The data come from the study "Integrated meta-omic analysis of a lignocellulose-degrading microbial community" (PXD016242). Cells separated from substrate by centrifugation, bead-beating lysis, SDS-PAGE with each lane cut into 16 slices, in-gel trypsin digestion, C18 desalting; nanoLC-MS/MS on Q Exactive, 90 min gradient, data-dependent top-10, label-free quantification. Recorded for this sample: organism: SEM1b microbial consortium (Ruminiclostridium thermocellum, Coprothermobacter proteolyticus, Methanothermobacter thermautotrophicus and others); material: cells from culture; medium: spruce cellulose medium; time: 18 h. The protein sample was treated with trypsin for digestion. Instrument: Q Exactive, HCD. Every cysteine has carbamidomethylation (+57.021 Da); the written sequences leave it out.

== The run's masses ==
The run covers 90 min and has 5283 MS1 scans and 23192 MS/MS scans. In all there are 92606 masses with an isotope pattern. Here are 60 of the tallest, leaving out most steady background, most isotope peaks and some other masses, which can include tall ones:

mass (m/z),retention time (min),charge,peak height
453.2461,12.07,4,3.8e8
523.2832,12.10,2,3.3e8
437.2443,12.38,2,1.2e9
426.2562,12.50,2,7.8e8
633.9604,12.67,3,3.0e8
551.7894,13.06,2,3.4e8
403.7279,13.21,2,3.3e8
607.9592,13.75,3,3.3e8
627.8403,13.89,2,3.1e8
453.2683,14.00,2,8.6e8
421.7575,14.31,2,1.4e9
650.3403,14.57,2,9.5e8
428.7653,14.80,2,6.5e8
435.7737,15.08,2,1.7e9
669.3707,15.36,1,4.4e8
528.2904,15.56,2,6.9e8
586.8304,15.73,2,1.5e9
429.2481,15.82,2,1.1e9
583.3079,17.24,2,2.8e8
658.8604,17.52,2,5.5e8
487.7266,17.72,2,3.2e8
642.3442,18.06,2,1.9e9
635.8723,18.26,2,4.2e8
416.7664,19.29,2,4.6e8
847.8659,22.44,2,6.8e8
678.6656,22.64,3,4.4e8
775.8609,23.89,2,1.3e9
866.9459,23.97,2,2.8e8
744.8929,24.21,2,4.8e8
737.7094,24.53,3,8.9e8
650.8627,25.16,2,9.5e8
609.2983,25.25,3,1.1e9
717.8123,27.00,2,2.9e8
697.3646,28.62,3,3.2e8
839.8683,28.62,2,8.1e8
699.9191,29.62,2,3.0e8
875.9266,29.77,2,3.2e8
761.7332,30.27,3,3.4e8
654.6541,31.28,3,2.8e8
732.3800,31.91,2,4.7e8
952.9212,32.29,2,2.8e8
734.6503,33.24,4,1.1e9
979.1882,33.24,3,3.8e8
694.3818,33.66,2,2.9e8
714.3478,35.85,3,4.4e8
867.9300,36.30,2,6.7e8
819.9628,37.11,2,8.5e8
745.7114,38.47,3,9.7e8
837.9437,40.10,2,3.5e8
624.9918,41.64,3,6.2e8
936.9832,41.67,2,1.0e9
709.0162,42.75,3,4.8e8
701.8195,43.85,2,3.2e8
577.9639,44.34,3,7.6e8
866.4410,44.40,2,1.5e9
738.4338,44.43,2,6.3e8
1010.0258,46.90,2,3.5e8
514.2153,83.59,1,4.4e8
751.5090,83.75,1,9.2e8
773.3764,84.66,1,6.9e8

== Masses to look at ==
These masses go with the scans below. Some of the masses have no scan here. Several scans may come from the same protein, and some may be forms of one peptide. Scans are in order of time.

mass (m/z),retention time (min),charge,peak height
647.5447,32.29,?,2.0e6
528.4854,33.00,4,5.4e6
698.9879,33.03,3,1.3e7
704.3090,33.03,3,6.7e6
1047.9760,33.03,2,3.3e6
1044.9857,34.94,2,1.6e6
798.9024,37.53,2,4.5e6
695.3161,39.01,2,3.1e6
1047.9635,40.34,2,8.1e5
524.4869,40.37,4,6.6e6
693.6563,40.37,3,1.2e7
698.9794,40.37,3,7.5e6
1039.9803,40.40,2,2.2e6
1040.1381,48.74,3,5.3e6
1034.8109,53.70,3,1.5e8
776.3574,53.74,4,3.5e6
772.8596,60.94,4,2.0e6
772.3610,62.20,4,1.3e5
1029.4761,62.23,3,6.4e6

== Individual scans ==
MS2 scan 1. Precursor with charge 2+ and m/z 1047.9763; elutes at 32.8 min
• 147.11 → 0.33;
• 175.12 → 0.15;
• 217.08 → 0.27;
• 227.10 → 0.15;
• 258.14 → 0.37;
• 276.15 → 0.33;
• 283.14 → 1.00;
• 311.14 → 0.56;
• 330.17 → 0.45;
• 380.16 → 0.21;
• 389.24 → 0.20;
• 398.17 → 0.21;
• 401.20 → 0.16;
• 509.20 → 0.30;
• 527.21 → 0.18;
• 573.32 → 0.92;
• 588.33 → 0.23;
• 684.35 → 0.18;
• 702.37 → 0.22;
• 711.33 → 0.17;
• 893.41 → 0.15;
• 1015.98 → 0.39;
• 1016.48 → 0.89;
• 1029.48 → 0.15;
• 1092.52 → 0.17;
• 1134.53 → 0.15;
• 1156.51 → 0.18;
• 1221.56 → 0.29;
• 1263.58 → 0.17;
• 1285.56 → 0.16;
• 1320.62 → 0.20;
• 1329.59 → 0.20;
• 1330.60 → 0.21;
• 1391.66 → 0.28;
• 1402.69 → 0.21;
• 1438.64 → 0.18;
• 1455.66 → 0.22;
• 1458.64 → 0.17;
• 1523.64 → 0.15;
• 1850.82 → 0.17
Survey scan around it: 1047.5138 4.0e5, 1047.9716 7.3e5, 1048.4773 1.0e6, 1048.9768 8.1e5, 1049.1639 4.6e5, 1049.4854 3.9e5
Sequences that fit:
#1 FYSELAVEGLM[Oxidation]DEPSLEK, carrying a sodium ion in place of a proton (+21.982 Da) at an undetermined site - 0.90
Source protein: Extracellular solute-binding protein family 1 (Cthe_1020, A3DE73, Acetivibrio thermocellus)
Annotation: y1 (147.11); internal SE (217.08); internal EP (227.10); y2-H2O (258.14); y2 (276.15); a2 (283.14); b2 (311.14); internal SEL (330.17); b3-H2O (380.16); y3 (389.24); b3 (398.17); internal SELA (401.20); b4-H2O (509.20); b4 (527.21); y5 (573.32); y6-H2O (684.35); y6 (702.37); b6 (711.33); parent-CH4SO²⁺ (1015.98); parent-CH4SO²⁺ iso1 (1016.48); y10 (1134.53); y11-CH4SO (1221.56); y11 (1285.56); y12-CH4SO (1320.62); b12-CH4SO (1329.59); b12-CH4SO iso1 (1330.60); y13-CH4SO (1391.66); y13-NH3 (1438.64); y13 (1455.66); b13-CH4SO (1458.64)

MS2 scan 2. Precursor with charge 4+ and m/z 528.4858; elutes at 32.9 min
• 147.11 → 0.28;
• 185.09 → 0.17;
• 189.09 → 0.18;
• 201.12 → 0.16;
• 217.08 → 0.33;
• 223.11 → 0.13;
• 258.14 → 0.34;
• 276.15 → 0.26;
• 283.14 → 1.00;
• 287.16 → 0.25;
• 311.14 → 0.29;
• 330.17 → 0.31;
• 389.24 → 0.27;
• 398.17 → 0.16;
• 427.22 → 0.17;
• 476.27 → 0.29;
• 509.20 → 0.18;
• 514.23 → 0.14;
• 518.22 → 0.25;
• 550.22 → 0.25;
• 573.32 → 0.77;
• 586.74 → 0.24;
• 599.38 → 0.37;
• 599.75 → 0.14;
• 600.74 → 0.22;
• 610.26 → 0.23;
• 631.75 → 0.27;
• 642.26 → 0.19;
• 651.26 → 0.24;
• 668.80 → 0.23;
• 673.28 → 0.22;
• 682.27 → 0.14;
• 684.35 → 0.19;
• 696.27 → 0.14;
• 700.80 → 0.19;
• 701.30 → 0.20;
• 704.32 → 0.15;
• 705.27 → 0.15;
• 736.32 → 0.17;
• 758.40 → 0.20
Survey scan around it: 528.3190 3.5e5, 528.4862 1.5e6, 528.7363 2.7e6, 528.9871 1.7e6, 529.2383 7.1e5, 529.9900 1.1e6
Relative to scan 1, the neutral mass is about 15.98 Da heavier. Recurring here: that scan's b2, b3, y1, y2, y3 and y5.
Sequences that fit:
#1 FYSELAVEGLM[Oxidation]DEPSLEK with a calcium ion in place of two protons (+37.947 Da); the site is not settled - 0.90
Source protein: Extracellular solute-binding protein family 1 (Cthe_1020, A3DE73, Acetivibrio thermocellus)
Annotation: y1 (147.11); internal PS (185.09); internal SE-CO (189.09); internal SL (201.12); internal SE (217.08); y2-H2O (258.14); y2 (276.15); a2 (283.14); y5²⁺ (287.16); b2 (311.14); internal SEL (330.17); y3 (389.24); b3 (398.17); internal EPSL (427.22); y4 (476.27); b4-H2O (509.20); y5 (573.32); y11-H2O²⁺ (642.26); y11²⁺ (651.26); y12-CH4SO²⁺ (668.80); y6-H2O (684.35); y12²⁺ (700.80); y12²⁺ iso1 (701.30); y13-CH4SO²⁺ (704.32); y13²⁺ (736.32)

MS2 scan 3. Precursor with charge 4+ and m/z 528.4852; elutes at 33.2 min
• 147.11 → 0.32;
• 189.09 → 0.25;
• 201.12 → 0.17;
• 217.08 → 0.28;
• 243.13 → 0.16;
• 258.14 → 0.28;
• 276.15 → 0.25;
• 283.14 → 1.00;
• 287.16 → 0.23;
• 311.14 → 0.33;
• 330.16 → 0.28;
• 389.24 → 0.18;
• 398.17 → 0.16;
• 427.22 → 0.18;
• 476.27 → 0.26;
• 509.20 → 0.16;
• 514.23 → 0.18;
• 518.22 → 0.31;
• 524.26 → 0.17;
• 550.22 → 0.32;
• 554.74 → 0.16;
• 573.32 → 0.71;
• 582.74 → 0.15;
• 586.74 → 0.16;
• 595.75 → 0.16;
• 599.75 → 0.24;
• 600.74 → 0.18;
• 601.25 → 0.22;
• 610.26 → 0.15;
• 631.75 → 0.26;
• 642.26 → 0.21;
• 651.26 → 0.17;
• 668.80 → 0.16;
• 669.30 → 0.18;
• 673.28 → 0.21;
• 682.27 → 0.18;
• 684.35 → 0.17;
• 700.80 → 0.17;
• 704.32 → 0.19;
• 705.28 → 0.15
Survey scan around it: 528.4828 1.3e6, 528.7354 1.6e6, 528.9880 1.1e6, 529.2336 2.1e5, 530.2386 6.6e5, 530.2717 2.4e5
The same precursor as scan 2 and at about the same time. Recurring here: scan 2's y1, y2, y3, y4, y5, y5²⁺, y11²⁺ and y12²⁺.
Sequences that fit:
#1 FYSELAVEGLM[Oxidation]DEPSLEK with a calcium ion in place of two protons (+37.947 Da) (unlocalised) - 0.90
Source protein: Extracellular solute-binding protein family 1 (Cthe_1020, A3DE73, Acetivibrio thermocellus)
Annotation: y1 (147.11); internal SE-CO (189.09); internal SL (201.12); internal SE (217.08); internal EL (243.13); y2-H2O (258.14); y2 (276.15); a2 (283.14); y5²⁺ (287.16); b2 (311.14); internal SEL (330.16); y3 (389.24); b3 (398.17); internal EPSL (427.22); y4 (476.27); b4-H2O (509.20); y5 (573.32); y11-H2O²⁺ (642.26); y11²⁺ (651.26); y12-CH4SO²⁺ (668.80); y6-H2O (684.35); y12²⁺ (700.80)

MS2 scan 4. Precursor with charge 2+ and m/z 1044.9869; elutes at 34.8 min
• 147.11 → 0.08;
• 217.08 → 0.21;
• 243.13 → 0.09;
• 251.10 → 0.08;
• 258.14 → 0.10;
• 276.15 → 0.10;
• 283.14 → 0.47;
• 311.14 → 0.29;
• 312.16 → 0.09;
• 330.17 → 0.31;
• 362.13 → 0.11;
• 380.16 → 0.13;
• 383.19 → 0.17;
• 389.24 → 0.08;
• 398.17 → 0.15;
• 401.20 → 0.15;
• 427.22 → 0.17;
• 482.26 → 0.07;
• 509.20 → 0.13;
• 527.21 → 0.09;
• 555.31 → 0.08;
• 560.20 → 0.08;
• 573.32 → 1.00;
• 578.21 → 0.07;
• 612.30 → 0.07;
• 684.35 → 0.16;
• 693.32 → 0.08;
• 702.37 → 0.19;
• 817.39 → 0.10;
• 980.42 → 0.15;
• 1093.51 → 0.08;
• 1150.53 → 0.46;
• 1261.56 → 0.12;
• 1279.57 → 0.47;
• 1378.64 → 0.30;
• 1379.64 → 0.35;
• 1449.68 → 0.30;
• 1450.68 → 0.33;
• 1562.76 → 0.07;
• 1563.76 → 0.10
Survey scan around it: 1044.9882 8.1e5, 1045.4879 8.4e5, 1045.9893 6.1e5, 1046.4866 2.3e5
Against scan 1, the neutral mass is about 5.98 Da lighter. Shared peaks include scan 1's b2, b3, b4, y1, y2, y3, y5 and y6. Moved by the same mass: that scan's y11 to 1279.57, y13 to 1449.68.
Sequences that fit:
#1 FYSELAVEGLM[Dioxidation]DEPSLEK - 0.90
Source protein: Extracellular solute-binding protein family 1 (Cthe_1020, A3DE73, Acetivibrio thermocellus)
Annotation: y1 (147.11); internal SE (217.08); internal EL (243.13); internal YS (251.10); y2-H2O (258.14); y2 (276.15); a2 (283.14); b2 (311.14); internal SEL-H2O (312.16); internal SEL (330.17); b3-H2O (380.16); y3 (389.24); b3 (398.17); internal SELA (401.20); internal EPSL (427.22); b4-H2O (509.20); b4 (527.21); y5-H2O (555.31); y5 (573.32); y6-H2O (684.35); b6-H2O (693.32); y6 (702.37); y7 (817.39); y8 (980.42); y9 (1093.51); y10 (1150.53); y11-H2O (1261.56); y11 (1279.57); y12 (1378.64); y12 iso1 (1379.64); y13 (1449.68); y13 iso1 (1450.68); y14 (1562.76); y14 iso1 (1563.76)

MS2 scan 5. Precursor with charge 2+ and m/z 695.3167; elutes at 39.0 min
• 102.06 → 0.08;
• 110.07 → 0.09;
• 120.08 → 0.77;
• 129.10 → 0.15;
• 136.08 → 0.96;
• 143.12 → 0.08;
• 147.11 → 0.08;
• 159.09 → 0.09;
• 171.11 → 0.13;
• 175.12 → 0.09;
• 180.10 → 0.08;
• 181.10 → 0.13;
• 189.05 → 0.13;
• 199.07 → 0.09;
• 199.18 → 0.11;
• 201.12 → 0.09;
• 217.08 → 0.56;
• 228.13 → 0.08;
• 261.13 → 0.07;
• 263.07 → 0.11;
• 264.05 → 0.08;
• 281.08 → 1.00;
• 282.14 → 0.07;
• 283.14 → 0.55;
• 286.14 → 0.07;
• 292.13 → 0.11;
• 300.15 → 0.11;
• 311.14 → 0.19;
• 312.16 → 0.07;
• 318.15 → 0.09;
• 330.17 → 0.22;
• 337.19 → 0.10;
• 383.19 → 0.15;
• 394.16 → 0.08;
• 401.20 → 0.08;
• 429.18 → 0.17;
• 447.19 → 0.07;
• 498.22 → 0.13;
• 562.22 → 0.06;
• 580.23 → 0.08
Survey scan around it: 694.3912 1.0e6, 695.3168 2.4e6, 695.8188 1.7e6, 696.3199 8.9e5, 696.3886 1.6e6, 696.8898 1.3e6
Compared with scan 4, the neutral mass is about 699.34 Da lighter. Recurring here: that scan's b2. Shifted by that mass: scan 4's y8 to 281.08 (y2 here), y9 to 394.16 (y3 here), y11 to 580.23 (y5 here).
Sequences that fit:
#1 FYSELAVEGLM[Oxidation]D - 0.60
Source protein: Extracellular solute-binding protein family 1 (Cthe_1020, A3DE73, Acetivibrio thermocellus), if the peptide is right
Annotation: imm E (102.06); imm F (120.08); imm Y (136.08); internal AV-CO (143.12); internal AV (171.11); y2-CH4SO (217.08); internal LM[Oxidation] (261.13); y2-H2O (263.07); y2 (281.08); internal AVE-H2O (282.14); a2 (283.14); internal VEG (286.14); internal AVE (300.15); b2 (311.14); internal GLM[Oxidation] (318.15); y3-CH4SO (330.17); y3 (394.16); internal SELA (401.20); internal EGLM[Oxidation] (447.19); y5-H2O (562.22); y5 (580.23)

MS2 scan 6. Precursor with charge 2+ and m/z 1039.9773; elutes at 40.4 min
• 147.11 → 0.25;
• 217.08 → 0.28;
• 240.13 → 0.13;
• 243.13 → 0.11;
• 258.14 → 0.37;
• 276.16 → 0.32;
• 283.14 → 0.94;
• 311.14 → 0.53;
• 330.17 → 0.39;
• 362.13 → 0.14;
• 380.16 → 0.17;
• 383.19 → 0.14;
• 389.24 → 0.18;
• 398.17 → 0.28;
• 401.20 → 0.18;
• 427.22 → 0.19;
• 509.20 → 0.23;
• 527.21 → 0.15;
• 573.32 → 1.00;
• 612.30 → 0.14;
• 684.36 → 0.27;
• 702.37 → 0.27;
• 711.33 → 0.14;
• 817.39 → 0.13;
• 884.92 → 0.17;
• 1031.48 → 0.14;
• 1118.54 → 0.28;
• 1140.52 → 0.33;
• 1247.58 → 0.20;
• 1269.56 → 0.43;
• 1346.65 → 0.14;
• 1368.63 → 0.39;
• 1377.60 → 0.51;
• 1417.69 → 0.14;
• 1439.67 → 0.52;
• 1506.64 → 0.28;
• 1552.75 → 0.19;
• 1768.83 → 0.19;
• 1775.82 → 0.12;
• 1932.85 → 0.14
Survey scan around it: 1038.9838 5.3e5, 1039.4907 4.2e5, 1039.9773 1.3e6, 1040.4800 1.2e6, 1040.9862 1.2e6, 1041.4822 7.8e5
Compared with scan 1, the neutral mass is about 16.00 Da lighter. Recurring here: that scan's b3, b4, b6, y1, y2, y3, y5 and y6. Shifted by that mass: scan 1's y10 to 1118.54, y11 to 1269.56, y13 to 1439.67.
Sequences that fit:
#1 FYSELAVEGLMDEPSLEK, carrying a sodium ion in place of a proton (+21.982 Da) at an undetermined site - 0.90
Source protein: Extracellular solute-binding protein family 1 (Cthe_1020, A3DE73, Acetivibrio thermocellus)
Annotation: y1 (147.11); internal SE (217.08); internal EL (243.13); y2-H2O (258.14); y2 (276.16); a2 (283.14); b2 (311.14); internal SEL (330.17); b3-H2O (380.16); y3 (389.24); b3 (398.17); internal SELA (401.20); internal EPSL (427.22); b4-H2O (509.20); b4 (527.21); y5 (573.32); y6-H2O (684.36); y6 (702.37); b6 (711.33); y7 (817.39); y16²⁺ (884.92); parent-NH3²⁺ (1031.48); y10 (1118.54); y11 (1269.56); y12 (1368.63); b12 (1377.60); y13 (1439.67); b13 (1506.64); y14 (1552.75); y16 (1768.83); b17 (1932.85)

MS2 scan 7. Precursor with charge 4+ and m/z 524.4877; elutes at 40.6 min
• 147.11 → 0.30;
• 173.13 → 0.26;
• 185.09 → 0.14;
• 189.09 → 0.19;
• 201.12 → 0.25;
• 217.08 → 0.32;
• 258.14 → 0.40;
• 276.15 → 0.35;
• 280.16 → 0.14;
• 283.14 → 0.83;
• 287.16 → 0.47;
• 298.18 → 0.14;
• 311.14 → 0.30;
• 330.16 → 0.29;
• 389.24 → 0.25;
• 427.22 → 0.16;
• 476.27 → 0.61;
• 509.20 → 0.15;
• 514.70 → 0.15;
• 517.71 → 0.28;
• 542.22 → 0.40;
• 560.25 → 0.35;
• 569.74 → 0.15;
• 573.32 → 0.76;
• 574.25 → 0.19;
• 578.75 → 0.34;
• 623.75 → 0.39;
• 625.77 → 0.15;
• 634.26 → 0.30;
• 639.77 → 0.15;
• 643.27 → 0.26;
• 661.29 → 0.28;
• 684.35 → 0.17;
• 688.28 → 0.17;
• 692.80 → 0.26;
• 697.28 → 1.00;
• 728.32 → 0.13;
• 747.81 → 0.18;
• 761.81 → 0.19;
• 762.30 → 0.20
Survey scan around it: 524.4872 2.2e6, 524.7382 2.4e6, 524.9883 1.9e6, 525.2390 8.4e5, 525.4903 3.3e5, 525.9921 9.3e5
Against scan 3, this peptide measures about 15.99 Da lighter. Recurring here: scan 3's b2, y1, y2, y3, y4, y5 and y5²⁺. Shifted by that mass, divided by the ion's charge: that scan's y11²⁺ to 643.27, y12²⁺ to 692.80.
Sequences that fit:
#1 FYSELAVEGLMDEPSLEK plus a calcium ion in place of two protons (+37.947 Da), site not determined - 0.90
Source protein: Extracellular solute-binding protein family 1 (Cthe_1020, A3DE73, Acetivibrio thermocellus)
Annotation: y1 (147.11); internal SL-CO (173.13); internal PS (185.09); internal SE-CO (189.09); internal SL (201.12); internal SE (217.08); y2-H2O (258.14); y2 (276.15); internal PSL-H2O (280.16); a2 (283.14); y5²⁺ (287.16); internal PSL (298.18); b2 (311.14); internal SEL (330.16); y3 (389.24); internal EPSL (427.22); y4 (476.27); b4-H2O (509.20); y5 (573.32); y11-H2O²⁺ (634.26); y11²⁺ (643.27); y6-H2O (684.35); y12²⁺ (692.80); y13²⁺ (728.32)

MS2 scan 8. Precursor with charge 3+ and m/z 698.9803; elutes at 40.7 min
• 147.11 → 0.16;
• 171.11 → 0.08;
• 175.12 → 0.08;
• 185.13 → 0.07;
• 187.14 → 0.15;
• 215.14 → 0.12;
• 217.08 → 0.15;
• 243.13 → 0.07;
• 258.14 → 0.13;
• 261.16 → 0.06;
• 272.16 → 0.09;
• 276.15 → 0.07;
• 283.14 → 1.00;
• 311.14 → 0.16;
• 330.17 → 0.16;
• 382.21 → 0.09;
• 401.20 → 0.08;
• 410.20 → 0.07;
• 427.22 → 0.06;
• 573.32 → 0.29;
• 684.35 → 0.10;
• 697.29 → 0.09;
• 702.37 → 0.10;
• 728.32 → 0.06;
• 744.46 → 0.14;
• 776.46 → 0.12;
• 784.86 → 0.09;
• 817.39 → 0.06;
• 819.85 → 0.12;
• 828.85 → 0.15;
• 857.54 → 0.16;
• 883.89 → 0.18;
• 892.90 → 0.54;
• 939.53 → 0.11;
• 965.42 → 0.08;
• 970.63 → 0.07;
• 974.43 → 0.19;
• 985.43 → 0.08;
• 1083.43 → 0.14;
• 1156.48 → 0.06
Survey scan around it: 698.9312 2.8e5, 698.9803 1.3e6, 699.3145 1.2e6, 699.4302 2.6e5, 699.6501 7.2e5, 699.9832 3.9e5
Same neutral mass as scan 7, in a different charge state and at about the same time. Shared peaks include that scan's b2, y1, y2, y5 and y13²⁺.
Sequences that fit:
#1 FYSELAVEGLMDEPSLEK with a calcium ion in place of two protons (+37.947 Da) (unlocalised) - 0.90
Source protein: Extracellular solute-binding protein family 1 (Cthe_1020, A3DE73, Acetivibrio thermocellus)
Annotation: y1 (147.11); internal AV (171.11); internal LA (185.13); internal EL-CO (215.14); internal SE (217.08); internal EL (243.13); y2-H2O (258.14); y2 (276.15); a2 (283.14); b2 (311.14); internal SEL (330.17); internal SELA (401.20); y5 (573.32); y6-H2O (684.35); y6 (702.37); y13²⁺ (728.32); y14²⁺ (784.86); y7 (817.39); y16-H2O²⁺ (883.89); y16²⁺ (892.90); y17-H2O²⁺ (965.42); y17²⁺ (974.43)

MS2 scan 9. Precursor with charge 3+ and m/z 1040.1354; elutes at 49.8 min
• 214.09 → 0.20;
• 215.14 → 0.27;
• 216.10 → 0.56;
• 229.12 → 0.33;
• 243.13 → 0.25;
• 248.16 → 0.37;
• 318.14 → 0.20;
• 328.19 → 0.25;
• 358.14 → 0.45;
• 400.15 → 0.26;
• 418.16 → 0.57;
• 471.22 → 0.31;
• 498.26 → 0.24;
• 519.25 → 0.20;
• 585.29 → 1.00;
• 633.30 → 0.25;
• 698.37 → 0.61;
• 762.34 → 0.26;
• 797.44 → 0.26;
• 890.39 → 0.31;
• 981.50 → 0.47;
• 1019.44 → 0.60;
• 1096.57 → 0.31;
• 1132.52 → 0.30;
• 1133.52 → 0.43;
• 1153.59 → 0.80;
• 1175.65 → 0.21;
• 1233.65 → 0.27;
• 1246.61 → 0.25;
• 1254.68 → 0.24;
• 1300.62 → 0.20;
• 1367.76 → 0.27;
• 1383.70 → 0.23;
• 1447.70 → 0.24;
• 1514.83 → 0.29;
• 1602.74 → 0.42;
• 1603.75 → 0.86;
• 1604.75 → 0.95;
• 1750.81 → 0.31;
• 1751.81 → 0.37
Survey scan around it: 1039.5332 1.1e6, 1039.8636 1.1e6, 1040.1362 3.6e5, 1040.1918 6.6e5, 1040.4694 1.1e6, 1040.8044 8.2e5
Sequences that fit:
#1 NTSDIESAFGDGAYATAFM[Oxidation]GPW[Oxidation]VISSYTK - 0.35
#2 NTSDIESAFGDGAYATAFM[Oxidation]GP[Oxidation]WVISSYTK - 0.05
Positional isomers that this scan does not fully resolve.
Source protein: Extracellular solute-binding protein family 1 (Cthe_1020, A3DE73, Acetivibrio thermocellus), if the peptide is right
Annotation for the first candidate: internal IE-CO (215.14); b2 (216.10); internal DI (229.12); internal IE (243.13); y2 (248.16); b4-H2O (400.15); b4 (418.16); y4 (498.26); y5 (585.29); y6 (698.37); y7 (797.44); y8-H2O (981.50); y9 (1096.57); y10 (1153.59); y11 (1300.62); y12-CH4SO (1383.70); y12 (1447.70); y14-NH3 (1602.74)

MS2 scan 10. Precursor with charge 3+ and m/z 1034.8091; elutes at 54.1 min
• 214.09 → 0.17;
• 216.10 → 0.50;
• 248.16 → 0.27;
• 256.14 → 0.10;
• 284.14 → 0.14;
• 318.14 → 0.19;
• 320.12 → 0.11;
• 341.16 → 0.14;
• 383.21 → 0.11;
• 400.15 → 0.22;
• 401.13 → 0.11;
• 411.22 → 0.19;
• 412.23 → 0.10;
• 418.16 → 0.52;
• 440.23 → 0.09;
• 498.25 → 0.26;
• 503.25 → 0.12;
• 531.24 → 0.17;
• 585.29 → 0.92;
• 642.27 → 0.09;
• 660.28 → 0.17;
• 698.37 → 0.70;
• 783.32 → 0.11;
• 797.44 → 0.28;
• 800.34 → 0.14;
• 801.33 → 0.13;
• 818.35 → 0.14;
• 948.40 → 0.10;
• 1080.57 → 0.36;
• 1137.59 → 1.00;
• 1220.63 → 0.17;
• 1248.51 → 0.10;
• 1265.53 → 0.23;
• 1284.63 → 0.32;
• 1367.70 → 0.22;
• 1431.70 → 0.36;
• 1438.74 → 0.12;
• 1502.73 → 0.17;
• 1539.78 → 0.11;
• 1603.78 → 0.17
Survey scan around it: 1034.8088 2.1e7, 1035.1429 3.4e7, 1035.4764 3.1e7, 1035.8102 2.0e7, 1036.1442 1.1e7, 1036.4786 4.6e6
Sequences that fit:
#1 NTSDIESAFGDGAYATAFM[Oxidation]GPWVISSYTK - 0.99
Source protein: Extracellular solute-binding protein family 1 (Cthe_1020, A3DE73, Acetivibrio thermocellus)
Annotation: b2 (216.10); y2 (248.16); y5-H2O²⁺ (284.14); internal FGD (320.12); internal GPW (341.16); internal PWV (383.21); b4-H2O (400.15); b4-NH3 (401.13); y3 (411.22); b4 (418.16); internal GPWV (440.23); y4 (498.25); a5 (503.25); b5 (531.24); y5 (585.29); b6-H2O (642.27); b6 (660.28); y6 (698.37); y7 (797.44); b8-H2O (800.34); b8-NH3 (801.33); b8 (818.35); b9-NH3 (948.40); y9 (1080.57); y10 (1137.59); y11-CH4SO (1220.63); b13-NH3 (1248.51); b13 (1265.53); y11 (1284.63); y12-CH4SO (1367.70); y12 (1431.70); y13-CH4SO (1438.74); y13 (1502.73); y14-CH4SO (1539.78); y14 (1603.78)

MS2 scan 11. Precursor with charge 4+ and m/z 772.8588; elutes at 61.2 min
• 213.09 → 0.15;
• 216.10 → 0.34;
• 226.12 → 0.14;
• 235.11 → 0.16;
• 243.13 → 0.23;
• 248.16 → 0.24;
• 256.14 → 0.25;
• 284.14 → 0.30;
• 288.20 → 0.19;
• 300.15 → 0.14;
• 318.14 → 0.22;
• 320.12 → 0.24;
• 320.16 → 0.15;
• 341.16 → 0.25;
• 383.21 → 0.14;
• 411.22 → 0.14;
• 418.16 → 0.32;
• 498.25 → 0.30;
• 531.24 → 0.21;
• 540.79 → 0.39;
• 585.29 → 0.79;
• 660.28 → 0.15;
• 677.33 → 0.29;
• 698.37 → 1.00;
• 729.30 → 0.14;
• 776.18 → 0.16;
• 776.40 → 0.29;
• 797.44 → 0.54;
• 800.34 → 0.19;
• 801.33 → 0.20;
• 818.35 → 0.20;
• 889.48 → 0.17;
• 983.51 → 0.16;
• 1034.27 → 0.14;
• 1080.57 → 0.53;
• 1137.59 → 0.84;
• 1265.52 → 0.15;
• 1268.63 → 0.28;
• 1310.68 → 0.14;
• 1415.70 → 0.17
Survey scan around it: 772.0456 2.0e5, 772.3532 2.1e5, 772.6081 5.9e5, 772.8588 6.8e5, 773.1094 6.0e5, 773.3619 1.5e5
Sequences that fit:
#1 NTSDIESAFGDGAYATAFMGPWVISSYTK selected as M+2 - 0.99
Source protein: Extracellular solute-binding protein family 1 (Cthe_1020, A3DE73, Acetivibrio thermocellus)
Annotation: b2 (216.10); internal AY (235.11); internal IE (243.13); y2 (248.16); y5-H2O²⁺ (284.14); internal FGD (320.12); internal TAF (320.16); internal GPW (341.16); internal PWV (383.21); y3 (411.22); b4 (418.16); y4 (498.25); b5 (531.24); y9²⁺ (540.79); y5 (585.29); b6 (660.28); y6 (698.37); b7-H2O (729.30); y7 (797.44); b8-H2O (800.34); b8-H2O iso1 (801.33); b8 (818.35); y8 (983.51); y9 (1080.57); y10 (1137.59); b13 (1265.52); y11 (1268.63); y12 (1415.70)

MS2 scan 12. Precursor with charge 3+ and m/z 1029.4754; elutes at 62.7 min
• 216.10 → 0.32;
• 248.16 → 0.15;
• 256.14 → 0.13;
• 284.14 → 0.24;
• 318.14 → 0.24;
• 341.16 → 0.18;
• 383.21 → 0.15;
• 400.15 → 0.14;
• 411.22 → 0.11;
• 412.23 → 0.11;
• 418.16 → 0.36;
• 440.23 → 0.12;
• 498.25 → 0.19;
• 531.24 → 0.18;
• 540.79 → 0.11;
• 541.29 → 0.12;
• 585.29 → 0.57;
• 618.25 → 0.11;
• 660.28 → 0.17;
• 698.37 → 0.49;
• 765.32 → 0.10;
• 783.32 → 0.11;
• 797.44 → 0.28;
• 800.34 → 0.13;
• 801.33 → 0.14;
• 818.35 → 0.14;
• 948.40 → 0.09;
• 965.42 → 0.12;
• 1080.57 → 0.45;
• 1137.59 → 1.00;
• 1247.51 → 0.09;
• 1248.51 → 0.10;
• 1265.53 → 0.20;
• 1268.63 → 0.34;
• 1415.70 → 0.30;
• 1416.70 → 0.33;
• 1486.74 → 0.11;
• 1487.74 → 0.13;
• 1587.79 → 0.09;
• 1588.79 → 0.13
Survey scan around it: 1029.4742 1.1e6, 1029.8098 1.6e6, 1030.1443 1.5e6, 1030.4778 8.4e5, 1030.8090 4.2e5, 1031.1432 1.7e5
Relative to scan 10, the neutral mass is about 16.00 Da lighter. The peaks in common include scan 10's y2, y3, y4, y5, y6, y7, y9 and y10. Shifted by that mass: scan 10's y11 to 1268.63, y12 to 1415.70, y13 to 1486.74, y14 to 1587.79.
Sequences that fit:
#1 NTSDIESAFGDGAYATAFMGPWVISSYTK - 0.99
Source protein: Extracellular solute-binding protein family 1 (Cthe_1020, A3DE73, Acetivibrio thermocellus)
Annotation: b2 (216.10); y2 (248.16); y5-H2O²⁺ (284.14); internal GPW (341.16); internal PWV (383.21); b4-H2O (400.15); y3 (411.22); b4 (418.16); internal GPWV (440.23); y4 (498.25); b5 (531.24); y9²⁺ (540.79); y9²⁺ iso1 (541.29); y5 (585.29); b6 (660.28); y6 (698.37); y7 (797.44); b8-H2O (800.34); b8-NH3 (801.33); b8 (818.35); b9-NH3 (948.40); b9 (965.42); y9 (1080.57); y10 (1137.59); b13-H2O (1247.51); b13-NH3 (1248.51); b13 (1265.53); y11 (1268.63); y12 (1415.70); y12 iso1 (1416.70); y13 (1486.74); y13 iso1 (1487.74); y14 (1587.79); y14 iso1 (1588.79)

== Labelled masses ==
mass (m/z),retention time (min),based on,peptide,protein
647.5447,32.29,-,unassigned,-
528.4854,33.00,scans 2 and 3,FYSELAVEGLM[Oxidation]DEPSLEK + a calcium ion in place of two protons (+37.947 Da) (site open),Extracellular solute-binding protein family 1 (A3DE73)
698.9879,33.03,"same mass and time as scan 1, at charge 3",FYSELAVEGLM[Oxidation]DEPSLEK + a sodium ion in place of a proton (+21.982 Da) (site open),Extracellular solute-binding protein family 1 (A3DE73)
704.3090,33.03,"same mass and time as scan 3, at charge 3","FYSELAVEGLM[Oxidation]DEPSLEK plus a calcium ion in place of two protons (+37.947 Da), site not determined",Extracellular solute-binding protein family 1 (A3DE73)
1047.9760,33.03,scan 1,FYSELAVEGLM[Oxidation]DEPSLEK + a sodium ion in place of a proton (+21.982 Da) (site open),Extracellular solute-binding protein family 1 (A3DE73)
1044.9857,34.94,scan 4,FYSELAVEGLM[Dioxidation]DEPSLEK,Extracellular solute-binding protein family 1 (A3DE73)
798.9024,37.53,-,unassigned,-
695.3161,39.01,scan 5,FYSELAVEGLM[Oxidation]D (uncertain),"Extracellular solute-binding protein family 1 (A3DE73), if the peptide is right"
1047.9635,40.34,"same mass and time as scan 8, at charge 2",FYSELAVEGLMDEPSLEK with a calcium ion in place of two protons (+37.947 Da); the site is not settled,Extracellular solute-binding protein family 1 (A3DE73)
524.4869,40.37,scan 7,"FYSELAVEGLMDEPSLEK and a calcium ion in place of two protons (+37.947 Da), position not fixed by the fragments",Extracellular solute-binding protein family 1 (A3DE73)
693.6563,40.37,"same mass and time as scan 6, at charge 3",FYSELAVEGLMDEPSLEK with a sodium ion in place of a proton (+21.982 Da); the site is not settled,Extracellular solute-binding protein family 1 (A3DE73)
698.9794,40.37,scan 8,"FYSELAVEGLMDEPSLEK and a calcium ion in place of two protons (+37.947 Da), position not fixed by the fragments",Extracellular solute-binding protein family 1 (A3DE73)
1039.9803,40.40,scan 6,"FYSELAVEGLMDEPSLEK plus a sodium ion in place of a proton (+21.982 Da), site not determined",Extracellular solute-binding protein family 1 (A3DE73)
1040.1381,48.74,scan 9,NTSDIESAFGDGAYATAFM[Oxidation]GPW[Oxidation]VISSYTK (only a guess),"Extracellular solute-binding protein family 1 (A3DE73), if the peptide is right"
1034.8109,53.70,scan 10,NTSDIESAFGDGAYATAFM[Oxidation]GPWVISSYTK,Extracellular solute-binding protein family 1 (A3DE73)
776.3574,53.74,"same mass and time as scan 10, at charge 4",NTSDIESAFGDGAYATAFM[Oxidation]GPWVISSYTK,Extracellular solute-binding protein family 1 (A3DE73)
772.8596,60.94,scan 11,NTSDIESAFGDGAYATAFMGPWVISSYTK selected as M+2,Extracellular solute-binding protein family 1 (A3DE73)
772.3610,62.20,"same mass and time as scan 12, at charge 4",NTSDIESAFGDGAYATAFMGPWVISSYTK,Extracellular solute-binding protein family 1 (A3DE73)
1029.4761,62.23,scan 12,NTSDIESAFGDGAYATAFMGPWVISSYTK,Extracellular solute-binding protein family 1 (A3DE73)

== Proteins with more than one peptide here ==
- Scans 1, 2, 3, 4, 6, 7, 8, 10, 11 and 12: 2 peptides of Extracellular solute-binding protein family 1 (Cthe_1020, A3DE73, Acetivibrio thermocellus). These scans cover residues 257-303 of its 459 residues. Scans 5 and 9 may belong here too.